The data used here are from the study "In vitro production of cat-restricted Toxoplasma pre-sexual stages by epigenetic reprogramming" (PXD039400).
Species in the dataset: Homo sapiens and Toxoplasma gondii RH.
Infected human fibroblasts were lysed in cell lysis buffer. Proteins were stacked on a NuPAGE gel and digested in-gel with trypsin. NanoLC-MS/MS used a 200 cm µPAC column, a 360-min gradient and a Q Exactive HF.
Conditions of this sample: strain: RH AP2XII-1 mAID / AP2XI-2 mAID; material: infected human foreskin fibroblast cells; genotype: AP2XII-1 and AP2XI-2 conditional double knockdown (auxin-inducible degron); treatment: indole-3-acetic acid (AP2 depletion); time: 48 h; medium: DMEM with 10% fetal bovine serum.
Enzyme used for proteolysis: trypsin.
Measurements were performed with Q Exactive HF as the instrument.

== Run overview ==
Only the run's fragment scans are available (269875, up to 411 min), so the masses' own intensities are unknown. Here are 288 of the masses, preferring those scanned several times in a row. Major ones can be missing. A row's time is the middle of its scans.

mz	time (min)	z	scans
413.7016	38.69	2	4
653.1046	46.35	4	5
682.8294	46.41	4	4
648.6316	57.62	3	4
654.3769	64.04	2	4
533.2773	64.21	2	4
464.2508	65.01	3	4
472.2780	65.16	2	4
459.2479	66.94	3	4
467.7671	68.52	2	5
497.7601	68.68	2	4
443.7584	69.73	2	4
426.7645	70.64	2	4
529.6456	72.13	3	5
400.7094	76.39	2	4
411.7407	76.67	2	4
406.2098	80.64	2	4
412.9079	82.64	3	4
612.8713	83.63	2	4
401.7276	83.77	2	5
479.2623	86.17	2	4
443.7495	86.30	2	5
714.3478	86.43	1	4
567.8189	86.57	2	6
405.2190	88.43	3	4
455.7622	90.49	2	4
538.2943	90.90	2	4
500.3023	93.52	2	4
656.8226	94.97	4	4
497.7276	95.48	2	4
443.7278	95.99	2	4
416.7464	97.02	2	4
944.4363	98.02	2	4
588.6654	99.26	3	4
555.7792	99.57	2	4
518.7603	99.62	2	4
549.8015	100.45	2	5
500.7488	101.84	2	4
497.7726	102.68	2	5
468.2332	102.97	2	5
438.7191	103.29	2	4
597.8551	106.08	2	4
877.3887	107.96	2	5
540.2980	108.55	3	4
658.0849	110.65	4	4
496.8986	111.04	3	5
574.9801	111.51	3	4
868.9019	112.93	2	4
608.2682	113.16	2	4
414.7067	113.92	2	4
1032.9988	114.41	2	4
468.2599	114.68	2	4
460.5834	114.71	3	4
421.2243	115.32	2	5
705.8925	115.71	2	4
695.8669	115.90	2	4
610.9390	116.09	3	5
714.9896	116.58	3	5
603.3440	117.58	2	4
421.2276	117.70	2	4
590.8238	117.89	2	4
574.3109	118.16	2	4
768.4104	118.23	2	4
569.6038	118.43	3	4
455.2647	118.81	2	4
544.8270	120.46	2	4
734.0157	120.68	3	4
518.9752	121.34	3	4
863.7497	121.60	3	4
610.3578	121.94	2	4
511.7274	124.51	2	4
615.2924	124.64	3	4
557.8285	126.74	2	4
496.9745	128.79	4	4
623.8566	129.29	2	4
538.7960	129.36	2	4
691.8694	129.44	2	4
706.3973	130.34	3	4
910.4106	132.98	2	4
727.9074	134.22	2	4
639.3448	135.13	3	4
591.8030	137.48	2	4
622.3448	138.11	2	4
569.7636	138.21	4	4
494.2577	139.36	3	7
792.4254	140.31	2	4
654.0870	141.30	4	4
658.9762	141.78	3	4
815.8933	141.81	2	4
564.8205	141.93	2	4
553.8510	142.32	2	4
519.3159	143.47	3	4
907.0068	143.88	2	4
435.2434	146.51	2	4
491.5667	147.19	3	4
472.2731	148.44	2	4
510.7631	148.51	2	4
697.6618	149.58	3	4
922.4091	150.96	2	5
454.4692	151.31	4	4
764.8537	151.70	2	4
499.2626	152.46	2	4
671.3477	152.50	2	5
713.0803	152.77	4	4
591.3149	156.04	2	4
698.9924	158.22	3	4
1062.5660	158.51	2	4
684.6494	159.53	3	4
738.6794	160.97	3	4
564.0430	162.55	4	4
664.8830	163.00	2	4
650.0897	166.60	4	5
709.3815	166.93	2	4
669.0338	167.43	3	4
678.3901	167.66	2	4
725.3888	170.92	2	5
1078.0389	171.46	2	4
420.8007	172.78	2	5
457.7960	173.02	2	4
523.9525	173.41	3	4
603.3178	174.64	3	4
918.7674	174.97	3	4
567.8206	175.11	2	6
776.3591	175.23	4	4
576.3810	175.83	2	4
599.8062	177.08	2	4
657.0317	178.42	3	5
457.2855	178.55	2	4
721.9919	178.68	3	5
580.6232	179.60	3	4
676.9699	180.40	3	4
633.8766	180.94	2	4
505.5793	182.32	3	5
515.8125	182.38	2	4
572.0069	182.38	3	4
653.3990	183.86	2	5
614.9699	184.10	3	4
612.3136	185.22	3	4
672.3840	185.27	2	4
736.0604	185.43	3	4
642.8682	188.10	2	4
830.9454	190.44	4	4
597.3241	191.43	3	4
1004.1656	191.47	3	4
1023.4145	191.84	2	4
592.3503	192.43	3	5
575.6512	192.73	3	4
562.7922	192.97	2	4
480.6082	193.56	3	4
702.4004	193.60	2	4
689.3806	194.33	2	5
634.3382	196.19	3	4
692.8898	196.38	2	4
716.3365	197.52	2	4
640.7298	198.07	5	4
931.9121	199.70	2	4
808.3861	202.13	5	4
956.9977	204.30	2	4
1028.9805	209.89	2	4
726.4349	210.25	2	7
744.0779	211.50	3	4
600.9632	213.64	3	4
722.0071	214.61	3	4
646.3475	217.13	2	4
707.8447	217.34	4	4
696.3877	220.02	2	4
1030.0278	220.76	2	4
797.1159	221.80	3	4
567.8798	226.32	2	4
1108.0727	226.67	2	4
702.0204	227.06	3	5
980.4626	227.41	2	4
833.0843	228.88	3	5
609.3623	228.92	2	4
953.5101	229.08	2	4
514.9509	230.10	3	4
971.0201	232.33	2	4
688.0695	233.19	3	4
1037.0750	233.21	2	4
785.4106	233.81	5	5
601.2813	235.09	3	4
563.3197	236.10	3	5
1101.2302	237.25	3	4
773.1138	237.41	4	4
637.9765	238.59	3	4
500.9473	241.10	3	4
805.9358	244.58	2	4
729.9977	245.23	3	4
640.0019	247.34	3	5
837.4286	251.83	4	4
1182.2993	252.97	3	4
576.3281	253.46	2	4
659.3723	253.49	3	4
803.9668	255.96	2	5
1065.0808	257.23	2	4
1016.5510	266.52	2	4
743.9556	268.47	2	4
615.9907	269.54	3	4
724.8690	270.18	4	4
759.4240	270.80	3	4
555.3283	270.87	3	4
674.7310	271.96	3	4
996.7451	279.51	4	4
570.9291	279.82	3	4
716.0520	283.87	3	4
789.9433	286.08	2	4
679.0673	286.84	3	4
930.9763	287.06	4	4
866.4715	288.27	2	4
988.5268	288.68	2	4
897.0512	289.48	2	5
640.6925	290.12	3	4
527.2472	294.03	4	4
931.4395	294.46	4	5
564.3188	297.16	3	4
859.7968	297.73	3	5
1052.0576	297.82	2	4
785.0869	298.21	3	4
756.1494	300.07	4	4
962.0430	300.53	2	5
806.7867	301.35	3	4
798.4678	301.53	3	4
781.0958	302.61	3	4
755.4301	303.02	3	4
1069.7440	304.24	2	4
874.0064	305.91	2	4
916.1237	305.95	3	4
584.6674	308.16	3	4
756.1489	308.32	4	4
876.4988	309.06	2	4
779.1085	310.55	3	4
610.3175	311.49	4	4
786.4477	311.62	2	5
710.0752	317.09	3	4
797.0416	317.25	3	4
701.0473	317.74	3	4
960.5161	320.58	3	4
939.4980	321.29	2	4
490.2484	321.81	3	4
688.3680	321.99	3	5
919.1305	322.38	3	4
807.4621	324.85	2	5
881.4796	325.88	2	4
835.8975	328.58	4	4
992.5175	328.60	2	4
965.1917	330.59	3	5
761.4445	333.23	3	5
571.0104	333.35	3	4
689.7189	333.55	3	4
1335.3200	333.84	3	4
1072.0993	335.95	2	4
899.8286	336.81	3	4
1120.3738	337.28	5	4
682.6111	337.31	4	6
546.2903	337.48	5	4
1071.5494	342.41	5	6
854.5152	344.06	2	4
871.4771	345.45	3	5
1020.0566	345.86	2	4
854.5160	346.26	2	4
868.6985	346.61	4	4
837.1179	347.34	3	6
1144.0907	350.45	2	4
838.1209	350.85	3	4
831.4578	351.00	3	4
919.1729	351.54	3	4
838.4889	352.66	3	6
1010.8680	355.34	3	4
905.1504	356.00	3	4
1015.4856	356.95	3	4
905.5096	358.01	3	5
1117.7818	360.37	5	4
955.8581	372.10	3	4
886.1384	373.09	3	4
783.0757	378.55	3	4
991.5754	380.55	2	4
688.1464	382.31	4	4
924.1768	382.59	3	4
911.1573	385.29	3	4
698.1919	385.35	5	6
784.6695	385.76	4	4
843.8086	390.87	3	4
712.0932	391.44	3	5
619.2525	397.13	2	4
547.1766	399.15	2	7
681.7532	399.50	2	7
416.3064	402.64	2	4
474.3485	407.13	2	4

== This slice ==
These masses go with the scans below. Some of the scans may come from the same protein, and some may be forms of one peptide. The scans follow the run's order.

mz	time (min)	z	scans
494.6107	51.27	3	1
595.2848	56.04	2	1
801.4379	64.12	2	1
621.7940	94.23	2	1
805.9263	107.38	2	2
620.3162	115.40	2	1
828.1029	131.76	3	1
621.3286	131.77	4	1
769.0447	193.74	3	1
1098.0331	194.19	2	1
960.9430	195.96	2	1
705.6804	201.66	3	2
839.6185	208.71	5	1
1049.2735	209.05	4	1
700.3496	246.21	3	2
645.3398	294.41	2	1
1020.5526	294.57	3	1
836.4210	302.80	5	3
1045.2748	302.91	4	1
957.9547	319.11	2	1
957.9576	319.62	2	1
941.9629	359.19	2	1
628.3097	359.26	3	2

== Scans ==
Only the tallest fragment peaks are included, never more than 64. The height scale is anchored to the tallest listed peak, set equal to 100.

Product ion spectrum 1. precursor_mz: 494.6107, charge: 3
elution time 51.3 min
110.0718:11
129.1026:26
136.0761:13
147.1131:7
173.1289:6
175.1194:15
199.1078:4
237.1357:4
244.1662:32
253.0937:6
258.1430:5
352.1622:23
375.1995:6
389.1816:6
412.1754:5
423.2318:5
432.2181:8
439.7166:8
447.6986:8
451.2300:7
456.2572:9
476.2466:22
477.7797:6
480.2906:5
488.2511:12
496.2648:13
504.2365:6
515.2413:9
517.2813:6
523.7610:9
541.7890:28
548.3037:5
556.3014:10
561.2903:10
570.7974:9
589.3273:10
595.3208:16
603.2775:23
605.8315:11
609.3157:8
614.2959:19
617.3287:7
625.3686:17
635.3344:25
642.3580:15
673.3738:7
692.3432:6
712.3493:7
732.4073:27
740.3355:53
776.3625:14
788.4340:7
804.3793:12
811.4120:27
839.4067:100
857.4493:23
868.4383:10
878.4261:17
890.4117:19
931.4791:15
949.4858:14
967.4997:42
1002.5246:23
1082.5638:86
Explained peaks: y_1 = 147.11 | y_2 = 244.17 | y_4 = 480.29 | y_5 = 595.32 | y_7 = 857.45 | y_9 = 1082.56 | y_9++ = 541.79 | y_10++ = 605.83 | b_6 = 625.37 | b_7 = 788.43 | b_9 = 1002.52 | y_1-H2O = 129.10 | y_8-H2O = 967.50 | b_10-H2O++ = 561.29 | internal VDH = 352.16 | internal PQY = 389.18 | internal VDHV = 451.23 | internal PQYV = 488.25 | internal KPQY = 517.28 | internal PQYVD = 603.28 | internal PQYVDH = 740.34 | imm(H) = 110.07 | imm(Y) = 136.08
Top hit: ASIKPQYVDHVPK (very strong)
From: ABC transporter, putative (BN1205_037500, B9Q0D3, Toxoplasma gondii)

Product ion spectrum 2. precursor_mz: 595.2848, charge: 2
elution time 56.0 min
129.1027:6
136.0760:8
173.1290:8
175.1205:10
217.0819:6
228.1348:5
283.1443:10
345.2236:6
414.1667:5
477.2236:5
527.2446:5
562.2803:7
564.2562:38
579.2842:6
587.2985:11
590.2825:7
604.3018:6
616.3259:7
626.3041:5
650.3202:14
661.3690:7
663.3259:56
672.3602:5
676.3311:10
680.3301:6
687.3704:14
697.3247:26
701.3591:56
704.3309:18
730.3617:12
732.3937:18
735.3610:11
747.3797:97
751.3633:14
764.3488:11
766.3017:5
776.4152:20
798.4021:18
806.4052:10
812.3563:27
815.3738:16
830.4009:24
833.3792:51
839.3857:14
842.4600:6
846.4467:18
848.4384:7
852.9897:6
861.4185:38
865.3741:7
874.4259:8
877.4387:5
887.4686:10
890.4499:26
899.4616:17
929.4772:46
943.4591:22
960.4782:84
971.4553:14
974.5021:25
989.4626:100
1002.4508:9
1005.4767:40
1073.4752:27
Explained peaks: y_1 = 175.12 | y_4 = 477.22 | y_5 = 564.26 | y_6 = 663.33 | y_7 = 776.42 | y_8 = 890.45 | y_9 = 1005.48 | b_4 = 414.17 | b_5 = 527.24 | b_6 = 626.30
Top hit: SPDNLVSGMNR (very strong)
From: ABC transporter, putative (BN1205_037500, B9Q0D3, Toxoplasma gondii)
Apparently also in the isolation window: SELNPAFQER/2 at m/z 595.80, with b_2 = 217.08 | y_4 = 579.28 | y_6 = 747.38 | y_7 = 861.42 | y_8 = 974.50

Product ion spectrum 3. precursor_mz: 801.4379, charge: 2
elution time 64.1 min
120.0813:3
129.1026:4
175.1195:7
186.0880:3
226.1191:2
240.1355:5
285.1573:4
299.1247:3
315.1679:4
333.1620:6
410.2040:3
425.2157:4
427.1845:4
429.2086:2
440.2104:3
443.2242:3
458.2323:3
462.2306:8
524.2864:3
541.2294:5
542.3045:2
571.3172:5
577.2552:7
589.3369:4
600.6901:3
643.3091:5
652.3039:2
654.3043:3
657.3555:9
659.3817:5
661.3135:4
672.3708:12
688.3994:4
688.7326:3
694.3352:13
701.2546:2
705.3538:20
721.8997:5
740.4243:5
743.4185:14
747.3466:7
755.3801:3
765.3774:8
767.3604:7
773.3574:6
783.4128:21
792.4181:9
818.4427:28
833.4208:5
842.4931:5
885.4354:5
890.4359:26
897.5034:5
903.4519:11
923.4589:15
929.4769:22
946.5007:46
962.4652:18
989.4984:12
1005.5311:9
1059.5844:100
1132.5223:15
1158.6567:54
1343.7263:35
Explained peaks: y_1 = 175.12 | y_4 = 462.23 | y_5 = 577.26 | y_6 = 705.35 | y_7 = 818.44 | y_8 = 946.50 | y_9 = 1059.58 | y_10 = 1158.66 | y_12 = 1343.73 | y_12++ = 672.37 | y_13++ = 721.90 | b_4 = 315.17 | b_5 = 443.22 | y_8-NH3 = 929.48 | y_10-NH3++ = 571.32 | b_3-H2O = 240.14 | b_5-H2O = 425.22 | b_6-H2O = 524.29 | parent-NH3++ = 792.42 | internal GQ = 186.09 | internal VGQ = 285.16
Top hit: GTVGQVIQLKDETGR via the M+1 peak (very strong)
From: ABC transporter, putative (BN1205_037500, B9Q0D3, Toxoplasma gondii)

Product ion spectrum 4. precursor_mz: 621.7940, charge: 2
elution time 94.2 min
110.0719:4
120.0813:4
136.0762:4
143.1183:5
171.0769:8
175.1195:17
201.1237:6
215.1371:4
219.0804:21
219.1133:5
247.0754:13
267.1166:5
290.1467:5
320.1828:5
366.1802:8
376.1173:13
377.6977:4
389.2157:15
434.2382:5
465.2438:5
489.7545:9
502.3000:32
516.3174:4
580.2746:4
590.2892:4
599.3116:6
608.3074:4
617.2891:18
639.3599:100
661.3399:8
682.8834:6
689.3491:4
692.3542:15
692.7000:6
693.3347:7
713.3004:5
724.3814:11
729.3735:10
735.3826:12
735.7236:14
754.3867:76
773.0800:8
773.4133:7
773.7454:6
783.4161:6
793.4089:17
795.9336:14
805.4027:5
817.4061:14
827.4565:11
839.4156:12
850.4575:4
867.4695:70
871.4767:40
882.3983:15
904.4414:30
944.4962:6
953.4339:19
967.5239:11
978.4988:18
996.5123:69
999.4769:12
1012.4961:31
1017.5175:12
Explained peaks: y_1 = 175.12 | y_2 = 290.15 | y_3 = 389.22 | y_4 = 502.30 | y_5 = 639.36 | y_5++ = 320.18 | y_6 = 754.39 | y_6++ = 377.70 | y_7 = 867.47 | y_7++ = 434.24 | y_8 = 996.51 | b_2 = 247.08 | b_3 = 376.12 | b_8 = 953.43 | y_8-H2O = 978.50 | y_8-H2O++ = 489.75 | a_2 = 219.08 | internal LDH = 366.18 | internal DHLV = 465.24 | imm(H) = 110.07
Top hit: DMELDHLVDR (very strong)
From: ABC transporter, putative (BN1205_037500, B9Q0D3, Toxoplasma gondii)

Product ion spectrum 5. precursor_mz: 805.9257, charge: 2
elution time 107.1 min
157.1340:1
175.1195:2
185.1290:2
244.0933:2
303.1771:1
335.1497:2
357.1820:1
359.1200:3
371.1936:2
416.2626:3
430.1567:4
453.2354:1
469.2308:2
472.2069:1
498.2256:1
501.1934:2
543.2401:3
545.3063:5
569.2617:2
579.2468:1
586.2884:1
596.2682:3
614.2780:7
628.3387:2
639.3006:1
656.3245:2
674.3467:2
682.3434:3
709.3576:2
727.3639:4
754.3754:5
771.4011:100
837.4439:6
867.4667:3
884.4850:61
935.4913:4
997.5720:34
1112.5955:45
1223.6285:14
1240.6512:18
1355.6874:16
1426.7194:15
Explained peaks: y_1 = 175.12 | y_2 = 303.18 | y_3 = 416.26 | y_4 = 545.31 | y_5 = 674.35 | y_6 = 771.40 | y_7 = 884.49 | y_8 = 997.57 | y_9 = 1112.60 | y_10 = 1240.65 | y_11 = 1355.69 | y_12 = 1426.72 | b_2 = 185.13 | b_4 = 371.19 | b_6 = 614.28 | b_7 = 727.36 | y_6-NH3 = 754.38 | y_7-NH3 = 867.47 | y_10-NH3 = 1223.63 | b_6-H2O = 596.27 | b_7-H2O = 709.36 | a_2 = 157.13 | a_6 = 586.29 | internal DQ = 244.09 | internal DQD = 359.12 | internal ADQD = 430.16 | internal LPEE = 469.23 | internal DQDI = 472.21
Top hit: LAADQDILPEEIQR (very strong)
From: ABC transporter, putative (BN1205_037500, B9Q0D3, Toxoplasma gondii)

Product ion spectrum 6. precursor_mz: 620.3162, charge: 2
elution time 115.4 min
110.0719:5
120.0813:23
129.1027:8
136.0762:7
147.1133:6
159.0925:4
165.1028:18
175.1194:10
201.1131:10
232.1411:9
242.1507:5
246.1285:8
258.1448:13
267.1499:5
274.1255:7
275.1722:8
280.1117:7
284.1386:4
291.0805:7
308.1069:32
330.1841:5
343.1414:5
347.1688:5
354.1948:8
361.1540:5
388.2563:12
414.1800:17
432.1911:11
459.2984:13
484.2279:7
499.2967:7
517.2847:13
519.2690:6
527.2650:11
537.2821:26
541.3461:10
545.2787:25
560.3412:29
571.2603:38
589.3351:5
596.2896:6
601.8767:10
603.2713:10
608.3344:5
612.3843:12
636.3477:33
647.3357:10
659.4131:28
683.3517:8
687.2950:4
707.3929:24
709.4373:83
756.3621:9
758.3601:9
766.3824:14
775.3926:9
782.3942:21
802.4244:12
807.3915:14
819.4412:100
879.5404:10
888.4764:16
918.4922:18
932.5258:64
Explained peaks: y_1 = 147.11 | y_2 = 275.17 | y_3 = 388.26 | y_4 = 459.30 | y_5 = 560.34 | y_6 = 659.41 | y_7 = 819.44 | y_8 = 932.53 | b_2 = 308.11 | y_1-H2O = 129.10 | y_2-NH3 = 258.14 | a_2 = 280.11 | internal C[Carbamidomethyl]VT-H2O = 343.14 | internal C[Carbamidomethyl]VT = 361.15 | internal C[Carbamidomethyl]VTA = 432.19 | imm(F) = 120.08
Top hit: FC[Carbamidomethyl]IC[Carbamidomethyl]VTAIQK (very strong)
From: ABC transporter, putative (BN1205_037500, B9Q0D3, Toxoplasma gondii)

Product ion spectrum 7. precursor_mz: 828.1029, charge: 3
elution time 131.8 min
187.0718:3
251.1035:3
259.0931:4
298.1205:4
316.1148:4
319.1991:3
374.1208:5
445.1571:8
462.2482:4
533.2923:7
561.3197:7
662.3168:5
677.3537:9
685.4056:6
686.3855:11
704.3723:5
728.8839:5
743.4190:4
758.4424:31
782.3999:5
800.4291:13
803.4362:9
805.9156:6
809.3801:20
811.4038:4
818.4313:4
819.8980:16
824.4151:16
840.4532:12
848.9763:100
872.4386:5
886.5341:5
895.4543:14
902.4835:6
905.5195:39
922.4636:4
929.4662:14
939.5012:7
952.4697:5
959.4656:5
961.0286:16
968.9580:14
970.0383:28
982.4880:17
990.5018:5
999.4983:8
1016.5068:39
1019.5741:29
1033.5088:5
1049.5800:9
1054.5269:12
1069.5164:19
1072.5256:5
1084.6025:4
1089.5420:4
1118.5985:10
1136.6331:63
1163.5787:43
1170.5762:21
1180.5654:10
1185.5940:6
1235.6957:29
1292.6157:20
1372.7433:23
Explained peaks: y_3 = 319.20 | y_7 = 758.44 | y_8 = 886.53 | y_10 = 1136.63 | y_11 = 1235.70 | y_13++ = 743.42 | y_15++ = 848.98 | y_16++ = 905.52 | y_17++ = 970.04 | y_18++ = 1019.57 | b_2 = 187.07 | b_3 = 316.11 | b_4 = 445.16 | y_15-NH3++ = 840.45 | y_17-H2O++ = 961.03 | internal SY = 251.10 | internal EE = 259.09 | internal DEE = 374.12 | internal PNLH = 462.25 | internal PNLHV = 561.32
Top hit: ADEEVELPNLHVSYKPQTITAK (very strong)
From: ABC transporter, putative (BN1205_037500, B9Q0D3, Toxoplasma gondii)

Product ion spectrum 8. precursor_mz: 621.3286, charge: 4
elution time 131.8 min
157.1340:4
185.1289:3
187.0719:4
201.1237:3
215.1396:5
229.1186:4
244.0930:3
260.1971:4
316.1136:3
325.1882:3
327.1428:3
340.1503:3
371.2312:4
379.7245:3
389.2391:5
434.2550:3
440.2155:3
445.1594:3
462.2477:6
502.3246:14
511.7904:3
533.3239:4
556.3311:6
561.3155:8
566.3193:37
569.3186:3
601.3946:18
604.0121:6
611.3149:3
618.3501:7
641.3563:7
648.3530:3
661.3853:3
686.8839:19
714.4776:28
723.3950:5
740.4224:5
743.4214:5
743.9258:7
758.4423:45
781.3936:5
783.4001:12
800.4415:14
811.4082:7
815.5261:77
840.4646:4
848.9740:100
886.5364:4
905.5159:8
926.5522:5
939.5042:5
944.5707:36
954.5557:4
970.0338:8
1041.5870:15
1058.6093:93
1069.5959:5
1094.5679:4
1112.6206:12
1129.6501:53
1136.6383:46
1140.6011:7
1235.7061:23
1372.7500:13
The same neutral mass as scan 7, at another charge and at about the same time. Shared peaks include scan 7's y_7, y_8, y_10, y_11, y_13++, y_15++, y_16++ and y_17++.
Explained peaks: y_5 = 533.32 | y_6 = 661.39 | y_7 = 758.44 | y_7++ = 379.72 | y_8 = 886.54 | y_10 = 1136.64 | y_11 = 1235.71 | y_11++ = 618.35 | y_12 = 1372.75 | y_12++ = 686.88 | y_13++ = 743.42 | y_14++ = 800.44 | y_15++ = 848.97 | y_15+++ = 566.32 | y_16++ = 905.52 | y_16+++ = 604.01 | y_17++ = 970.03 | b_2 = 187.07 | b_3 = 316.11 | b_4 = 445.16 | y_2-NH3 = 201.12 | y_7-H2O = 740.42 | y_15-NH3++ = 840.46 | internal TI = 215.14 | internal EV = 229.12 | internal LPN = 325.19 | internal PNLH = 462.25 | internal PNLHV = 561.32 | y_13++ isotope = 743.93
Top hit: ADEEVELPNLHVSYKPQTITAK (very strong)
From: ABC transporter, putative (BN1205_037500, B9Q0D3, Toxoplasma gondii)
Apparently also in the isolation window: LANETLVIELK/2 at m/z 621.87, with b_2 = 185.13 | y_2 = 260.20 | y_3 = 389.24 | y_4 = 502.32 | y_5 = 601.39 | y_6 = 714.48 | y_7 = 815.53 | y_8 = 944.57 | y_9 = 1058.61 | y_10 = 1129.65

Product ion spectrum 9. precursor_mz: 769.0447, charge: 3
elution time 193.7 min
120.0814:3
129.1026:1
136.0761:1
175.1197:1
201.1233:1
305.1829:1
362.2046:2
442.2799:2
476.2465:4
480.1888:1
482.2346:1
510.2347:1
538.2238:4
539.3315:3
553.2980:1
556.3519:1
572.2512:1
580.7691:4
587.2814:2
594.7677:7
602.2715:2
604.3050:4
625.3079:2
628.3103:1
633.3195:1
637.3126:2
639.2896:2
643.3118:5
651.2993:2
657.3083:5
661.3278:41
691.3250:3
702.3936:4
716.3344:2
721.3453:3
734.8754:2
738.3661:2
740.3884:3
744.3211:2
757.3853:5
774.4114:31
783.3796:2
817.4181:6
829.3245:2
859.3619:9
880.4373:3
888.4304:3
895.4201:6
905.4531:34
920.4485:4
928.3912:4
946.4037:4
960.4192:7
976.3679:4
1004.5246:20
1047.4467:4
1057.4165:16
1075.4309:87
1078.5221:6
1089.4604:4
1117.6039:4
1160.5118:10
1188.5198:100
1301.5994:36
Explained peaks: y_3 = 305.18 | y_4 = 362.20 | y_5 = 476.25 | y_6 = 604.31 | y_7 = 661.33 | y_8 = 774.41 | y_9 = 905.45 | y_10 = 1004.52 | y_11 = 1117.60 | b_5 = 510.23 | b_6 = 657.31 | b_7 = 744.32 | b_8 = 859.36 | b_9 = 946.40 | b_10 = 1075.43 | b_10++ = 538.22 | b_11 = 1188.52 | b_11++ = 594.77 | b_12 = 1301.60 | b_12++ = 651.30 | y_1-H2O = 129.10 | y_6-NH3 = 587.28 | y_7-H2O = 643.31 | y_8-NH3 = 757.39 | y_9-NH3 = 888.43 | b_6-H2O = 639.29 | b_9-H2O = 928.39 | b_10-H2O = 1057.42 | a_2 = 201.12 | a_5 = 482.23 | a_7 = 716.33 | a_10 = 1047.45 | imm(F) = 120.08
Top hit: VESGHFSDSEILVMLGQNGTGK (very strong)
From: ABC transporter, putative (BN1205_037500, B9Q0D3, Toxoplasma gondii)

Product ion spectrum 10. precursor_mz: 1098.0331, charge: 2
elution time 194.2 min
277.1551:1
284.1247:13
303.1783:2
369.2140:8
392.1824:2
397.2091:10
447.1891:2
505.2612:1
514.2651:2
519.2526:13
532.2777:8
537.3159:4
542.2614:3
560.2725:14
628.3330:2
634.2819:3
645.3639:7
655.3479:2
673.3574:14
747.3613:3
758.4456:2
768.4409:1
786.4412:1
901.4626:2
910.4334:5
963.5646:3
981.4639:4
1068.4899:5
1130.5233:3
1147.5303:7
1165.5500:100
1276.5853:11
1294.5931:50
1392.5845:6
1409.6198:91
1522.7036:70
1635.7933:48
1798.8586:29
Explained peaks: y_2 = 303.18 | y_4 = 519.25 | y_5 = 634.28 | y_6 = 747.36 | y_7 = 910.43 | y_8 = 981.46 | y_9 = 1068.49 | y_10 = 1165.55 | y_11 = 1294.59 | y_12 = 1409.62 | y_13 = 1522.70 | y_14 = 1635.79 | y_15 = 1798.86 | b_3 = 284.12 | b_4 = 397.21 | b_5 = 560.27 | b_6 = 673.36 | b_7 = 786.44 | b_8 = 901.46 | y_10-H2O = 1147.53 | y_11-H2O = 1276.59 | y_12-NH3 = 1392.58 | b_5-H2O = 542.26 | b_6-H2O = 655.35 | a_4 = 369.21 | a_5 = 532.28 | a_6 = 645.36 | a_7 = 758.45 | internal IY = 277.16 | internal DIY = 392.18
Top hit: PADIYLIDEPSAYLDSEQR (very strong)
From: ABC transporter, putative (BN1205_037500, B9Q0D3, Toxoplasma gondii)

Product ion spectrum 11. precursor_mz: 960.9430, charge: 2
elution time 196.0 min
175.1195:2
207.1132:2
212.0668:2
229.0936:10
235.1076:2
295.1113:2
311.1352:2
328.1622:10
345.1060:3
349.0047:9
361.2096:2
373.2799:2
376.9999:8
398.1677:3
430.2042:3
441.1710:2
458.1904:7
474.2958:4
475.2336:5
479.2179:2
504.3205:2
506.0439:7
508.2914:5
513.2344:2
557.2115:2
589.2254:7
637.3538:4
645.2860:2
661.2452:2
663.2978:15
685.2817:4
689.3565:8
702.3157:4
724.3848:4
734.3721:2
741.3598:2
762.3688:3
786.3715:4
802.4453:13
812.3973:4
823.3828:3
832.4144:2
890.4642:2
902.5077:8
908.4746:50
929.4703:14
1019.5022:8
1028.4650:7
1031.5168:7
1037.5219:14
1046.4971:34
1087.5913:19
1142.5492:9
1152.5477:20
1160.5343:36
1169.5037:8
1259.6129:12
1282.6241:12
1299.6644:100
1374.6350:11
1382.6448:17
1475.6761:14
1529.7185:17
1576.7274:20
Explained peaks: y_3 = 361.21 | y_4 = 474.30 | y_5 = 637.35 | y_6 = 724.38 | y_8 = 908.47 | y_9 = 1037.52 | y_10 = 1152.55 | b_2 = 229.09 | b_3 = 328.16 | b_4 = 475.23 | y_8-H2O = 890.46 | y_9-H2O = 1019.50 | y_12-CH4SO = 1382.64 | y_13-CH4SO = 1529.72 | b_2-NH3 = 212.07 | b_3-NH3 = 311.14 | internal SYLD = 479.22 | internal FM[Oxidation]FD = 557.21 | internal PSSYLD = 663.30
Top hit: NNVFM[Oxidation]FDEPSSYLDVK (very strong)
From: ABC transporter, putative (BN1205_037500, B9Q0D3, Toxoplasma gondii)

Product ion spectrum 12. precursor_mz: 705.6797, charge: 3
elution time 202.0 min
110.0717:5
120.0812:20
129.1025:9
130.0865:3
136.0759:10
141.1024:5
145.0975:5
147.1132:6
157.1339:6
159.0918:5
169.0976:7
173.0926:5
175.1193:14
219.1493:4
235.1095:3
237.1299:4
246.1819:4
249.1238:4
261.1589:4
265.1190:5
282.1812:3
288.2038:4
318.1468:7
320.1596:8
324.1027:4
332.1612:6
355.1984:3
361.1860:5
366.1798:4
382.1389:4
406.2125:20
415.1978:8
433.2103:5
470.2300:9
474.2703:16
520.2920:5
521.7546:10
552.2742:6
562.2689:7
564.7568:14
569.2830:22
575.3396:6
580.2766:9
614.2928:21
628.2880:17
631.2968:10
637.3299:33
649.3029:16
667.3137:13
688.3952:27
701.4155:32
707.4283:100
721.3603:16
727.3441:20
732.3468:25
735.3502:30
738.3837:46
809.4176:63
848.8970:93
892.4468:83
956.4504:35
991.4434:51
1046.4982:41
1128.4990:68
Explained peaks: y_1 = 175.12 | y_3 = 361.19 | y_4 = 474.27 | y_5 = 637.33 | y_6 = 738.38 | y_7 = 809.42 | y_8 = 956.45 | y_14++ = 848.90 | b_2 = 173.09 | b_3 = 320.16 | b_9 = 1046.50 | y_6-NH3 = 721.36 | a_2 = 145.10 | internal VEH = 366.18 | internal EHD = 382.14 | internal IM[Oxidation]AT = 433.21 | imm(H) = 110.07 | imm(F) = 120.08 | imm(Y) = 136.08
Top hit: TAFVVEHDFIM[Oxidation]ATYLADR (very strong)
From: ABC transporter, putative (BN1205_037500, B9Q0D3, Toxoplasma gondii)

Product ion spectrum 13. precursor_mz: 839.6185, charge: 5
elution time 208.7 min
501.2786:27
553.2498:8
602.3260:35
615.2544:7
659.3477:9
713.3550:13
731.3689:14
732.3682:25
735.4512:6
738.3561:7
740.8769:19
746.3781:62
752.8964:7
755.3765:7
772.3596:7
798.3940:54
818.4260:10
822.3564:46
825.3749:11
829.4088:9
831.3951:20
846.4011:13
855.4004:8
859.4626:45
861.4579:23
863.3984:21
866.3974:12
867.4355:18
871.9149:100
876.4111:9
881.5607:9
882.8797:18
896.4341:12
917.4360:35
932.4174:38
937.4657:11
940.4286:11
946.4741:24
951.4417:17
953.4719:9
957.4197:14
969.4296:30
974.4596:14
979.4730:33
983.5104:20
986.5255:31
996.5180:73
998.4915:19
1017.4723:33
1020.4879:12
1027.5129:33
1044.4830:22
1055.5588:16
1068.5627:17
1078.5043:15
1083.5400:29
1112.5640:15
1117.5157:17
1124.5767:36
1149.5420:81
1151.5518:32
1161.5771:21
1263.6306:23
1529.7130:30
Explained peaks: y_5 = 602.33 | y_6 = 659.35 | y_7 = 746.38 | y_8 = 859.46 | y_9 = 996.52 | y_10 = 1124.58 | y_13++ = 740.88 | y_14++ = 798.39 | y_15++ = 871.91 | y_30+++ = 1161.58 | b_5 = 615.25 | b_13 = 1529.71 | b_14++ = 829.41 | b_17++ = 998.49 | y_13-NH3++ = 732.37 | y_15-NH3++ = 863.40 | b_7-H2O = 822.36 | b_8-H2O = 969.43
Top hit: ESFNHPQFQTDVVKPLQLETIM[Oxidation]DQEVQHLSGGELQR (strong)
From: ABC transporter, putative (BN1205_037500, B9Q0D3, Toxoplasma gondii)

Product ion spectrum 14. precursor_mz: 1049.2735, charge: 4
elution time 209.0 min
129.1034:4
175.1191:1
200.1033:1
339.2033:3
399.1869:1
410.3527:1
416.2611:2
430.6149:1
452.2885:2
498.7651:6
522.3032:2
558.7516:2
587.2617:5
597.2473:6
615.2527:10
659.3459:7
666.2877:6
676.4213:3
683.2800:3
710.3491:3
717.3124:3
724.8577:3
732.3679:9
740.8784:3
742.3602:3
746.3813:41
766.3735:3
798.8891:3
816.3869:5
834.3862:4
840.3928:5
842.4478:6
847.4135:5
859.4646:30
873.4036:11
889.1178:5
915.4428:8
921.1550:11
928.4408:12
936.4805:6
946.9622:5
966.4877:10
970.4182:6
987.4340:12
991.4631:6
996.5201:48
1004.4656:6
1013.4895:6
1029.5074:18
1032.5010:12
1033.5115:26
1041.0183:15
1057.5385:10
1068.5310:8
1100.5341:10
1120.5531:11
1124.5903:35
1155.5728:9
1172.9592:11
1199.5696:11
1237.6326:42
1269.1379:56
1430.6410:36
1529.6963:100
Same neutral mass as scan 13, in a different charge state and at about the same time. Shared peaks include that scan's b_5, b_13, y_6, y_7, y_8, y_9, y_10 and y_13++.
Explained peaks: y_1 = 175.12 | y_3 = 416.26 | y_6 = 659.35 | y_7 = 746.38 | y_8 = 859.46 | y_9 = 996.52 | y_9++ = 498.77 | y_10 = 1124.59 | y_13++ = 740.88 | y_16++ = 928.44 | y_22++ = 1269.14 | y_23+++ = 889.12 | b_5 = 615.25 | b_8 = 987.43 | b_11++ = 666.29 | b_12 = 1430.64 | b_13 = 1529.70 | y_8-NH3 = 842.45 | y_13-NH3++ = 732.37 | b_5-H2O = 597.25 | b_8-NH3 = 970.42 | a_5 = 587.26 | internal PLQ = 339.20 | internal PLQL = 452.29
Top hit: ESFNHPQFQTDVVKPLQLETIM[Oxidation]DQEVQHLSGGELQR (strong)
From: ABC transporter, putative (BN1205_037500, B9Q0D3, Toxoplasma gondii)

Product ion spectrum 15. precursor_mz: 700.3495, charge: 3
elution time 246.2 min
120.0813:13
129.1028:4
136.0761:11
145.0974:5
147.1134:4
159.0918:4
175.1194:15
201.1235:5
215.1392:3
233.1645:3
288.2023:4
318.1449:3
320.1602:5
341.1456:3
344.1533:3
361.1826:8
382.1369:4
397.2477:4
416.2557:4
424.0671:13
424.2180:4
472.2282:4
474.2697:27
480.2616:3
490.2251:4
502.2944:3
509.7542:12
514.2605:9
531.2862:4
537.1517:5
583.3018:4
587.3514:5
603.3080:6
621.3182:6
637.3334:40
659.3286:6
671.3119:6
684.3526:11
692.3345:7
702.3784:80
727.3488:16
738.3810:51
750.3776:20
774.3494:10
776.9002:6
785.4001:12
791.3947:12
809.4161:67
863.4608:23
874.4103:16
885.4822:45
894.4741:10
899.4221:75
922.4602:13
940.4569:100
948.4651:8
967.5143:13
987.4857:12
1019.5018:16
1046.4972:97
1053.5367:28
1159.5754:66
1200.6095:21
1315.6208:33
Relative to scan 12, the neutral mass is about 15.99 Da lighter. The peaks in common include scan 12's b_3, b_9, y_1, y_3, y_4, y_5, y_6 and y_7. Shifted by that mass: scan 12's y_8 to 940.46.
Explained peaks: y_1 = 175.12 | y_3 = 361.18 | y_4 = 474.27 | y_5 = 637.33 | y_6 = 738.38 | y_7 = 809.42 | y_8 = 940.46 | y_9 = 1053.54 | y_10 = 1200.61 | y_11 = 1315.62 | b_3 = 320.16 | b_8 = 899.42 | b_9 = 1046.50 | b_10 = 1159.58 | y_3-NH3 = 344.15 | y_7-H2O = 791.39 | y_8-H2O = 922.46 | a_2 = 145.10 | internal EHD = 382.14 | imm(F) = 120.08 | imm(Y) = 136.08
Top hit: TAFVVEHDFIMATYLADR (very strong)
From: ABC transporter, putative (BN1205_037500, B9Q0D3, Toxoplasma gondii)

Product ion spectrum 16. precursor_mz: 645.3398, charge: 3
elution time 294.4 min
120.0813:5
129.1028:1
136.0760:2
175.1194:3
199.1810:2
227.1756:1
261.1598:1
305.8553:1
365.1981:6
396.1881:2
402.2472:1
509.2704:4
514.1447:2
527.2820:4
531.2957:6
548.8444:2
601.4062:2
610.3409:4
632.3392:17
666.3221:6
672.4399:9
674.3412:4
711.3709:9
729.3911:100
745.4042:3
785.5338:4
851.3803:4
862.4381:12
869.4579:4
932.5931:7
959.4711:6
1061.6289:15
Explained peaks: y_1 = 175.12 | y_3 = 402.25 | y_4 = 531.30 | y_5 = 632.34 | y_6 = 729.39 | y_6++ = 365.20 | b_5 = 527.28 | b_6 = 674.34 | b_9 = 959.47 | y_6-H2O = 711.37 | b_4-H2O = 396.19 | b_5-H2O = 509.27 | internal IF = 261.16 | imm(F) = 120.08
Top hit: EGINIFLDGFVPTENLR (very strong)
From: ABC transporter, putative (BN1205_037500, B9Q0D3, Toxoplasma gondii)

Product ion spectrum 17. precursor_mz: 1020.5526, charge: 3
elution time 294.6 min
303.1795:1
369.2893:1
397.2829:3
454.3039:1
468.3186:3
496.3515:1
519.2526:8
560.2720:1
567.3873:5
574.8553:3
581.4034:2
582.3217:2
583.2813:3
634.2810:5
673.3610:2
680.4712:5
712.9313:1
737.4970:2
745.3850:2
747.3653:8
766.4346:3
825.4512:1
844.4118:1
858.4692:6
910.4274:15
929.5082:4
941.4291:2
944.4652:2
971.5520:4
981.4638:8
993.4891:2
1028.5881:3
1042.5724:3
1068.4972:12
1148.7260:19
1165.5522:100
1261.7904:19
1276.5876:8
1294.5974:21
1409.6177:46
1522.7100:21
Relative to scan 10, this peptide measures about 864.58 Da heavier. Shared peaks include that scan's y_6, y_7, y_8, y_9, y_10, y_11, y_12 and y_13. Shifted by that mass: scan 10's b_4 to 1261.79 (b_13 here).
Explained peaks: y_2 = 303.18 | y_4 = 519.25 | y_5 = 634.28 | y_6 = 747.37 | y_7 = 910.43 | y_8 = 981.46 | y_9 = 1068.50 | y_10 = 1165.55 | y_10++ = 583.28 | y_11 = 1294.60 | y_12 = 1409.62 | y_13 = 1522.71 | b_4 = 397.28 | b_5 = 496.35 | b_6 = 567.39 | b_7 = 680.47 | b_8 = 737.50 | b_12++ = 574.86 | b_13 = 1261.79 | b_14++ = 712.93 | y_11-H2O = 1276.59 | a_4 = 369.29 | internal PADIY = 560.27 | internal PADIYL = 673.36
Top hit: VALIVALGKPADIYLIDEPSAYLDSEQR (very strong)
From: ABC transporter, putative (BN1205_037500, B9Q0D3, Toxoplasma gondii)

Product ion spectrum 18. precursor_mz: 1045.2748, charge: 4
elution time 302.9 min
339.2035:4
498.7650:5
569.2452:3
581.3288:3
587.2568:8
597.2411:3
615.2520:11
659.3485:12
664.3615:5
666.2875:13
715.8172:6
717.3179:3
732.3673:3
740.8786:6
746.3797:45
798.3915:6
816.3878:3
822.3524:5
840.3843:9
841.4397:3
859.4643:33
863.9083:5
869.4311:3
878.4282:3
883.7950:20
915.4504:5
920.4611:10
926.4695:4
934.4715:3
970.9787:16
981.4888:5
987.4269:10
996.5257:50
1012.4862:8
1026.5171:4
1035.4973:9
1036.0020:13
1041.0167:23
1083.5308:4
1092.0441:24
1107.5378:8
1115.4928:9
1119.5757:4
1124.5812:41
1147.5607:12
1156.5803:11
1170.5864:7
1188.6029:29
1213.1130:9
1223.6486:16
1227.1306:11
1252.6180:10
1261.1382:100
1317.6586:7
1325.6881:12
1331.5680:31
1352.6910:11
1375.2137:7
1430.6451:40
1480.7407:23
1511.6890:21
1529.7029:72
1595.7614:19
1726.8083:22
Compared with scan 13, the neutral mass is about 15.99 Da lighter. Recurring here: scan 13's b_13, y_6, y_7, y_8, y_9, y_10, y_13++ and y_14++. Shifted by that mass, divided by the ion's charge: scan 13's y_15++ to 863.91.
Explained peaks: y_6 = 659.35 | y_7 = 746.38 | y_8 = 859.46 | y_9 = 996.53 | y_9++ = 498.77 | y_10 = 1124.58 | y_11 = 1223.65 | y_12 = 1352.69 | y_13 = 1480.74 | y_13++ = 740.88 | y_14 = 1595.76 | y_14++ = 798.39 | y_15 = 1726.81 | y_15++ = 863.91 | y_16++ = 920.46 | y_17++ = 970.98 | y_18++ = 1035.50 | y_19++ = 1092.04 | y_22++ = 1261.14 | y_23+++ = 883.80 | y_31+++ = 1188.60 | b_5 = 615.25 | b_8 = 987.43 | b_9 = 1115.49 | b_11 = 1331.57 | b_11++ = 666.29 | b_12 = 1430.65 | b_12++ = 715.82 | b_13 = 1529.70 | b_16++ = 934.47 | b_19++ = 1119.58 | y_13-NH3++ = 732.37 | y_19-NH3++ = 1083.53 | y_20-NH3++ = 1147.56 | y_22-NH3++ = 1252.62 | b_5-H2O = 597.24 | b_7-H2O = 822.35 | b_13-H2O = 1511.69 | a_5 = 587.26 | parent-NH3++++ = 1041.02 | internal PLQ = 339.20 | internal PLQLE = 581.33 | internal PQFQTD = 717.32 | y_18++ isotope = 1036.00
Top hit: ESFNHPQFQTDVVKPLQLETIMDQEVQHLSGGELQR (very strong)
From: ABC transporter, putative (BN1205_037500, B9Q0D3, Toxoplasma gondii)

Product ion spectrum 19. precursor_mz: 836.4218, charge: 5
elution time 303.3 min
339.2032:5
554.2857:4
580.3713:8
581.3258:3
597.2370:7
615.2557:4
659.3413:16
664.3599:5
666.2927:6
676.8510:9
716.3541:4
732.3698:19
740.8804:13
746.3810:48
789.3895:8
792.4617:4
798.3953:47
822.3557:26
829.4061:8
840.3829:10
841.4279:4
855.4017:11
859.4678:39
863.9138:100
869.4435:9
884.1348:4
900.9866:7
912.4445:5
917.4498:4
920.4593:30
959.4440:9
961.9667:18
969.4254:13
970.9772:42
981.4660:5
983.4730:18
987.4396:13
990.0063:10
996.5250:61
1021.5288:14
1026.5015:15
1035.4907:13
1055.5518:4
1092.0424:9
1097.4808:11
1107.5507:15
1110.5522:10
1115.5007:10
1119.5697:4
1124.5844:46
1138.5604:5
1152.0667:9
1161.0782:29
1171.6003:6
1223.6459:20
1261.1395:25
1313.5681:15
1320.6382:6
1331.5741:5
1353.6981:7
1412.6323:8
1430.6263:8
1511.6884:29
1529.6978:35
Same neutral mass as scan 18, in a different charge state and at about the same time. Recurring here: that scan's y_13++, y_14++, y_15++, y_16++, y_17++, y_18++, y_19++ and y_22++.
Explained peaks: y_6 = 659.34 | y_7 = 746.38 | y_8 = 859.47 | y_9 = 996.53 | y_10 = 1124.58 | y_11 = 1223.65 | y_12++ = 676.85 | y_13++ = 740.88 | y_14++ = 798.40 | y_15++ = 863.91 | y_16++ = 920.46 | y_17++ = 970.98 | y_18++ = 1035.49 | y_19++ = 1092.04 | y_22++ = 1261.14 | b_5 = 615.26 | b_8 = 987.44 | b_9 = 1115.50 | b_11 = 1331.57 | b_11++ = 666.29 | b_12 = 1430.63 | b_13 = 1529.70 | b_14++ = 829.41 | b_19++ = 1119.57 | y_10-NH3 = 1107.55 | y_10-NH3++ = 554.29 | y_13-NH3++ = 732.37 | y_14-H2O++ = 789.39 | y_15-NH3++ = 855.40 | y_17-H2O++ = 961.97 | y_18-H2O++ = 1026.50 | b_5-H2O = 597.24 | b_7-H2O = 822.36 | b_8-H2O = 969.43 | b_9-H2O = 1097.48 | b_11-H2O = 1313.57 | b_12-H2O = 1412.63 | b_13-H2O = 1511.69 | b_17-NH3++ = 990.01 | b_19-H2O++ = 1110.55 | b_20-H2O++ = 1161.08 | a_8 = 959.44 | internal PLQ = 339.20
Top hit: ESFNHPQFQTDVVKPLQLETIMDQEVQHLSGGELQR (very strong)
From: ABC transporter, putative (BN1205_037500, B9Q0D3, Toxoplasma gondii)

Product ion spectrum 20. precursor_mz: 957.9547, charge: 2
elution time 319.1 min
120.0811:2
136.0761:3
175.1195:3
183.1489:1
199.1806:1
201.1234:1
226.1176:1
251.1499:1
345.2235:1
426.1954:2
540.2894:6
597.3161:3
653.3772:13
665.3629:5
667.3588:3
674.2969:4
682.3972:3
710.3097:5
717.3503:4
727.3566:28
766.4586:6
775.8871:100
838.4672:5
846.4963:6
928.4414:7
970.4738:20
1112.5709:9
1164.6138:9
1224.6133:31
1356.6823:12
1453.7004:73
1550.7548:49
Explained peaks: y_1 = 175.12 | y_4 = 540.29 | y_5 = 653.38 | y_6 = 766.46 | y_10 = 1356.68 | y_11 = 1453.70 | y_11++ = 727.36 | y_12 = 1550.75 | y_12++ = 775.89 | y_9-NH3 = 1224.61 | imm(F) = 120.08 | imm(Y) = 136.08
Top hit: YSNPPDW[Dioxidation]QEILAFFR (strong)
From: ABC transporter, putative (BN1205_037500, B9Q0D3, Toxoplasma gondii)

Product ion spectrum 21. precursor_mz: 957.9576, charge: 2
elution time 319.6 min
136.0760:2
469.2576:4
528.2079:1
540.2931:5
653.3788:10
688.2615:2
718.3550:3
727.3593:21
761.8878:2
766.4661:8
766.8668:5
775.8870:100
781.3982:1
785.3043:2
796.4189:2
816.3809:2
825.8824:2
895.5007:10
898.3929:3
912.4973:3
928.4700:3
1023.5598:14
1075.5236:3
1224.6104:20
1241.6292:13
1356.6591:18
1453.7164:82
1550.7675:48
The same precursor as scan 20. Recurring here: scan 20's y_4, y_5, y_6, y_10, y_11, y_11++, y_12 and y_12++.
Explained peaks: y_3 = 469.26 | y_4 = 540.29 | y_5 = 653.38 | y_6 = 766.47 | y_7 = 895.50 | y_8 = 1023.56 | y_9 = 1241.63 | y_10 = 1356.66 | y_11 = 1453.72 | y_11++ = 727.36 | y_12 = 1550.77 | y_12++ = 775.89 | y_9-NH3 = 1224.61 | y_11-H2O++ = 718.36 | internal PPDW[Dioxidation] = 528.21 | internal PDW[Dioxidation]QE = 688.26 | imm(Y) = 136.08
Top hit: YSNPPDW[Dioxidation]QEILAFFR (strong)
From: ABC transporter, putative (BN1205_037500, B9Q0D3, Toxoplasma gondii)

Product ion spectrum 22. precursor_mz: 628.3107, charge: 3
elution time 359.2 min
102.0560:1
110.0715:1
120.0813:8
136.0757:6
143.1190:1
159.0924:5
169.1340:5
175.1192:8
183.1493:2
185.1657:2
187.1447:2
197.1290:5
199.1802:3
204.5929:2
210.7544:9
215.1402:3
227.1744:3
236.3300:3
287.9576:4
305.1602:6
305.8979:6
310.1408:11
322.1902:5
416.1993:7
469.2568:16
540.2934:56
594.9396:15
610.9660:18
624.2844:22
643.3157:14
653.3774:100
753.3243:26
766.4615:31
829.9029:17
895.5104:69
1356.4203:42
Compared with scan 20, this peptide measures about 31.98 Da lighter. The peaks in common include that scan's y_1, y_4, y_5 and y_6.
Explained peaks: y_1 = 175.12 | y_2 = 322.19 | y_3 = 469.26 | y_4 = 540.29 | y_5 = 653.38 | y_6 = 766.46 | y_7 = 895.51 | y_2-NH3 = 305.16 | internal IL-CO = 199.18 | internal IL = 227.17 | internal PPD = 310.14 | internal PPDWQE = 753.32 | imm(E) = 102.06 | imm(F) = 120.08 | imm(Y) = 136.08 | imm(W) = 159.09
Top hit: YSNPPDWQEILAFFR (very strong)
From: ABC transporter, putative (BN1205_037500, B9Q0D3, Toxoplasma gondii)

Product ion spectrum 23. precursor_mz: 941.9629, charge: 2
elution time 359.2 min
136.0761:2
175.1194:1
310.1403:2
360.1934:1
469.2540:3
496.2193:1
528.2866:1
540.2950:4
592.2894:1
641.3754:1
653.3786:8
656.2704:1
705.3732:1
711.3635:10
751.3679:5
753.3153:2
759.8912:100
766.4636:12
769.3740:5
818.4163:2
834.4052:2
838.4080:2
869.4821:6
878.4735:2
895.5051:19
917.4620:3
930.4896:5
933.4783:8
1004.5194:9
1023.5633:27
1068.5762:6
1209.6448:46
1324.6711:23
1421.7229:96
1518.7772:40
The same neutral mass as scan 22, in a different charge state and at about the same time. Shared peaks include scan 22's y_1, y_3, y_4, y_5, y_6 and y_7.
Explained peaks: y_1 = 175.12 | y_3 = 469.25 | y_4 = 540.30 | y_5 = 653.38 | y_6 = 766.46 | y_7 = 895.51 | y_8 = 1023.56 | y_9 = 1209.64 | y_10 = 1324.67 | y_11 = 1421.72 | y_11++ = 711.36 | y_12 = 1518.78 | y_12++ = 759.89 | y_7-NH3 = 878.47 | b_6-H2O = 656.27 | internal PPD = 310.14 | internal PPDW = 496.22 | imm(Y) = 136.08
Top hit: YSNPPDWQEILAFFR (very strong)
From: ABC transporter, putative (BN1205_037500, B9Q0D3, Toxoplasma gondii)

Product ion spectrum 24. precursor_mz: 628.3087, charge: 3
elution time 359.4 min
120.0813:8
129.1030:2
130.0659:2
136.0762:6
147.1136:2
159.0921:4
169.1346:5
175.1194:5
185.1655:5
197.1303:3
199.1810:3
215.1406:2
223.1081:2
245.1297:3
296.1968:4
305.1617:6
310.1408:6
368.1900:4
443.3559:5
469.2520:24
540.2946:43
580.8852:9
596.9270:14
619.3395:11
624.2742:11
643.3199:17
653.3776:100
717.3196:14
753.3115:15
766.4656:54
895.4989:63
Same precursor as scan 22 and at about the same time. Recurring here: scan 22's y_1, y_3, y_4, y_5, y_6 and y_7.
Explained peaks: y_1 = 175.12 | y_3 = 469.25 | y_4 = 540.29 | y_5 = 653.38 | y_6 = 766.47 | y_7 = 895.50 | y_2-NH3 = 305.16 | a_2 = 223.11 | internal PPD = 310.14 | internal PPDWQ = 624.27 | imm(F) = 120.08 | imm(Y) = 136.08 | imm(W) = 159.09
Top hit: YSNPPDWQEILAFFR (strong)
From: ABC transporter, putative (BN1205_037500, B9Q0D3, Toxoplasma gondii)

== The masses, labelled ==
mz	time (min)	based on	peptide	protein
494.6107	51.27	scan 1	ASIKPQYVDHVPK	ABC transporter, putative (B9Q0D3)
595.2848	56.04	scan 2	SPDNLVSGMNR	ABC transporter, putative (B9Q0D3)
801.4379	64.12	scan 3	GTVGQVIQLKDETGR via the M+1 peak	ABC transporter, putative (B9Q0D3)
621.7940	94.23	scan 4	DMELDHLVDR	ABC transporter, putative (B9Q0D3)
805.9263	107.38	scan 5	LAADQDILPEEIQR	ABC transporter, putative (B9Q0D3)
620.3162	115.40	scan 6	FC[Carbamidomethyl]IC[Carbamidomethyl]VTAIQK	ABC transporter, putative (B9Q0D3)
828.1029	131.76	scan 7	ADEEVELPNLHVSYKPQTITAK	ABC transporter, putative (B9Q0D3)
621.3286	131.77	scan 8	ADEEVELPNLHVSYKPQTITAK	ABC transporter, putative (B9Q0D3)
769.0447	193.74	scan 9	VESGHFSDSEILVMLGQNGTGK	ABC transporter, putative (B9Q0D3)
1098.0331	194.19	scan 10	PADIYLIDEPSAYLDSEQR	ABC transporter, putative (B9Q0D3)
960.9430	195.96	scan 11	NNVFM[Oxidation]FDEPSSYLDVK	ABC transporter, putative (B9Q0D3)
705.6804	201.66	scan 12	TAFVVEHDFIM[Oxidation]ATYLADR	ABC transporter, putative (B9Q0D3)
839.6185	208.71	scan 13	ESFNHPQFQTDVVKPLQLETIM[Oxidation]DQEVQHLSGGELQR	ABC transporter, putative (B9Q0D3)
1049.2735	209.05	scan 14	ESFNHPQFQTDVVKPLQLETIM[Oxidation]DQEVQHLSGGELQR	ABC transporter, putative (B9Q0D3)
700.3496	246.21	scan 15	TAFVVEHDFIMATYLADR	ABC transporter, putative (B9Q0D3)
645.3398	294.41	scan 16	EGINIFLDGFVPTENLR	ABC transporter, putative (B9Q0D3)
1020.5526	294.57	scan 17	VALIVALGKPADIYLIDEPSAYLDSEQR	ABC transporter, putative (B9Q0D3)
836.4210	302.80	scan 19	ESFNHPQFQTDVVKPLQLETIMDQEVQHLSGGELQR	ABC transporter, putative (B9Q0D3)
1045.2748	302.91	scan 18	ESFNHPQFQTDVVKPLQLETIMDQEVQHLSGGELQR	ABC transporter, putative (B9Q0D3)
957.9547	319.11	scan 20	YSNPPDW[Dioxidation]QEILAFFR	ABC transporter, putative (B9Q0D3)
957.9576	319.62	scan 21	YSNPPDW[Dioxidation]QEILAFFR	ABC transporter, putative (B9Q0D3)
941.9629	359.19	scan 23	YSNPPDWQEILAFFR	ABC transporter, putative (B9Q0D3)
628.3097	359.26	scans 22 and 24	YSNPPDWQEILAFFR	ABC transporter, putative (B9Q0D3)

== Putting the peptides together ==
- Scans 1, 2, 3, 4, 5, 6, 7, 8, 9, 10, 11, 12, 13, 14, 15, 16, 17, 18, 19, 20, 21, 22, 23 and 24: 15 peptides of ABC transporter, putative (BN1205_037500, B9Q0D3, Toxoplasma gondii). These scans cover residues 145-159, 177-189, 193-207, 214-223, 236-261, 318-334, 344-357, 377-398, 411-432, 447-510, 527-544 and 560-570 of its 613 residues.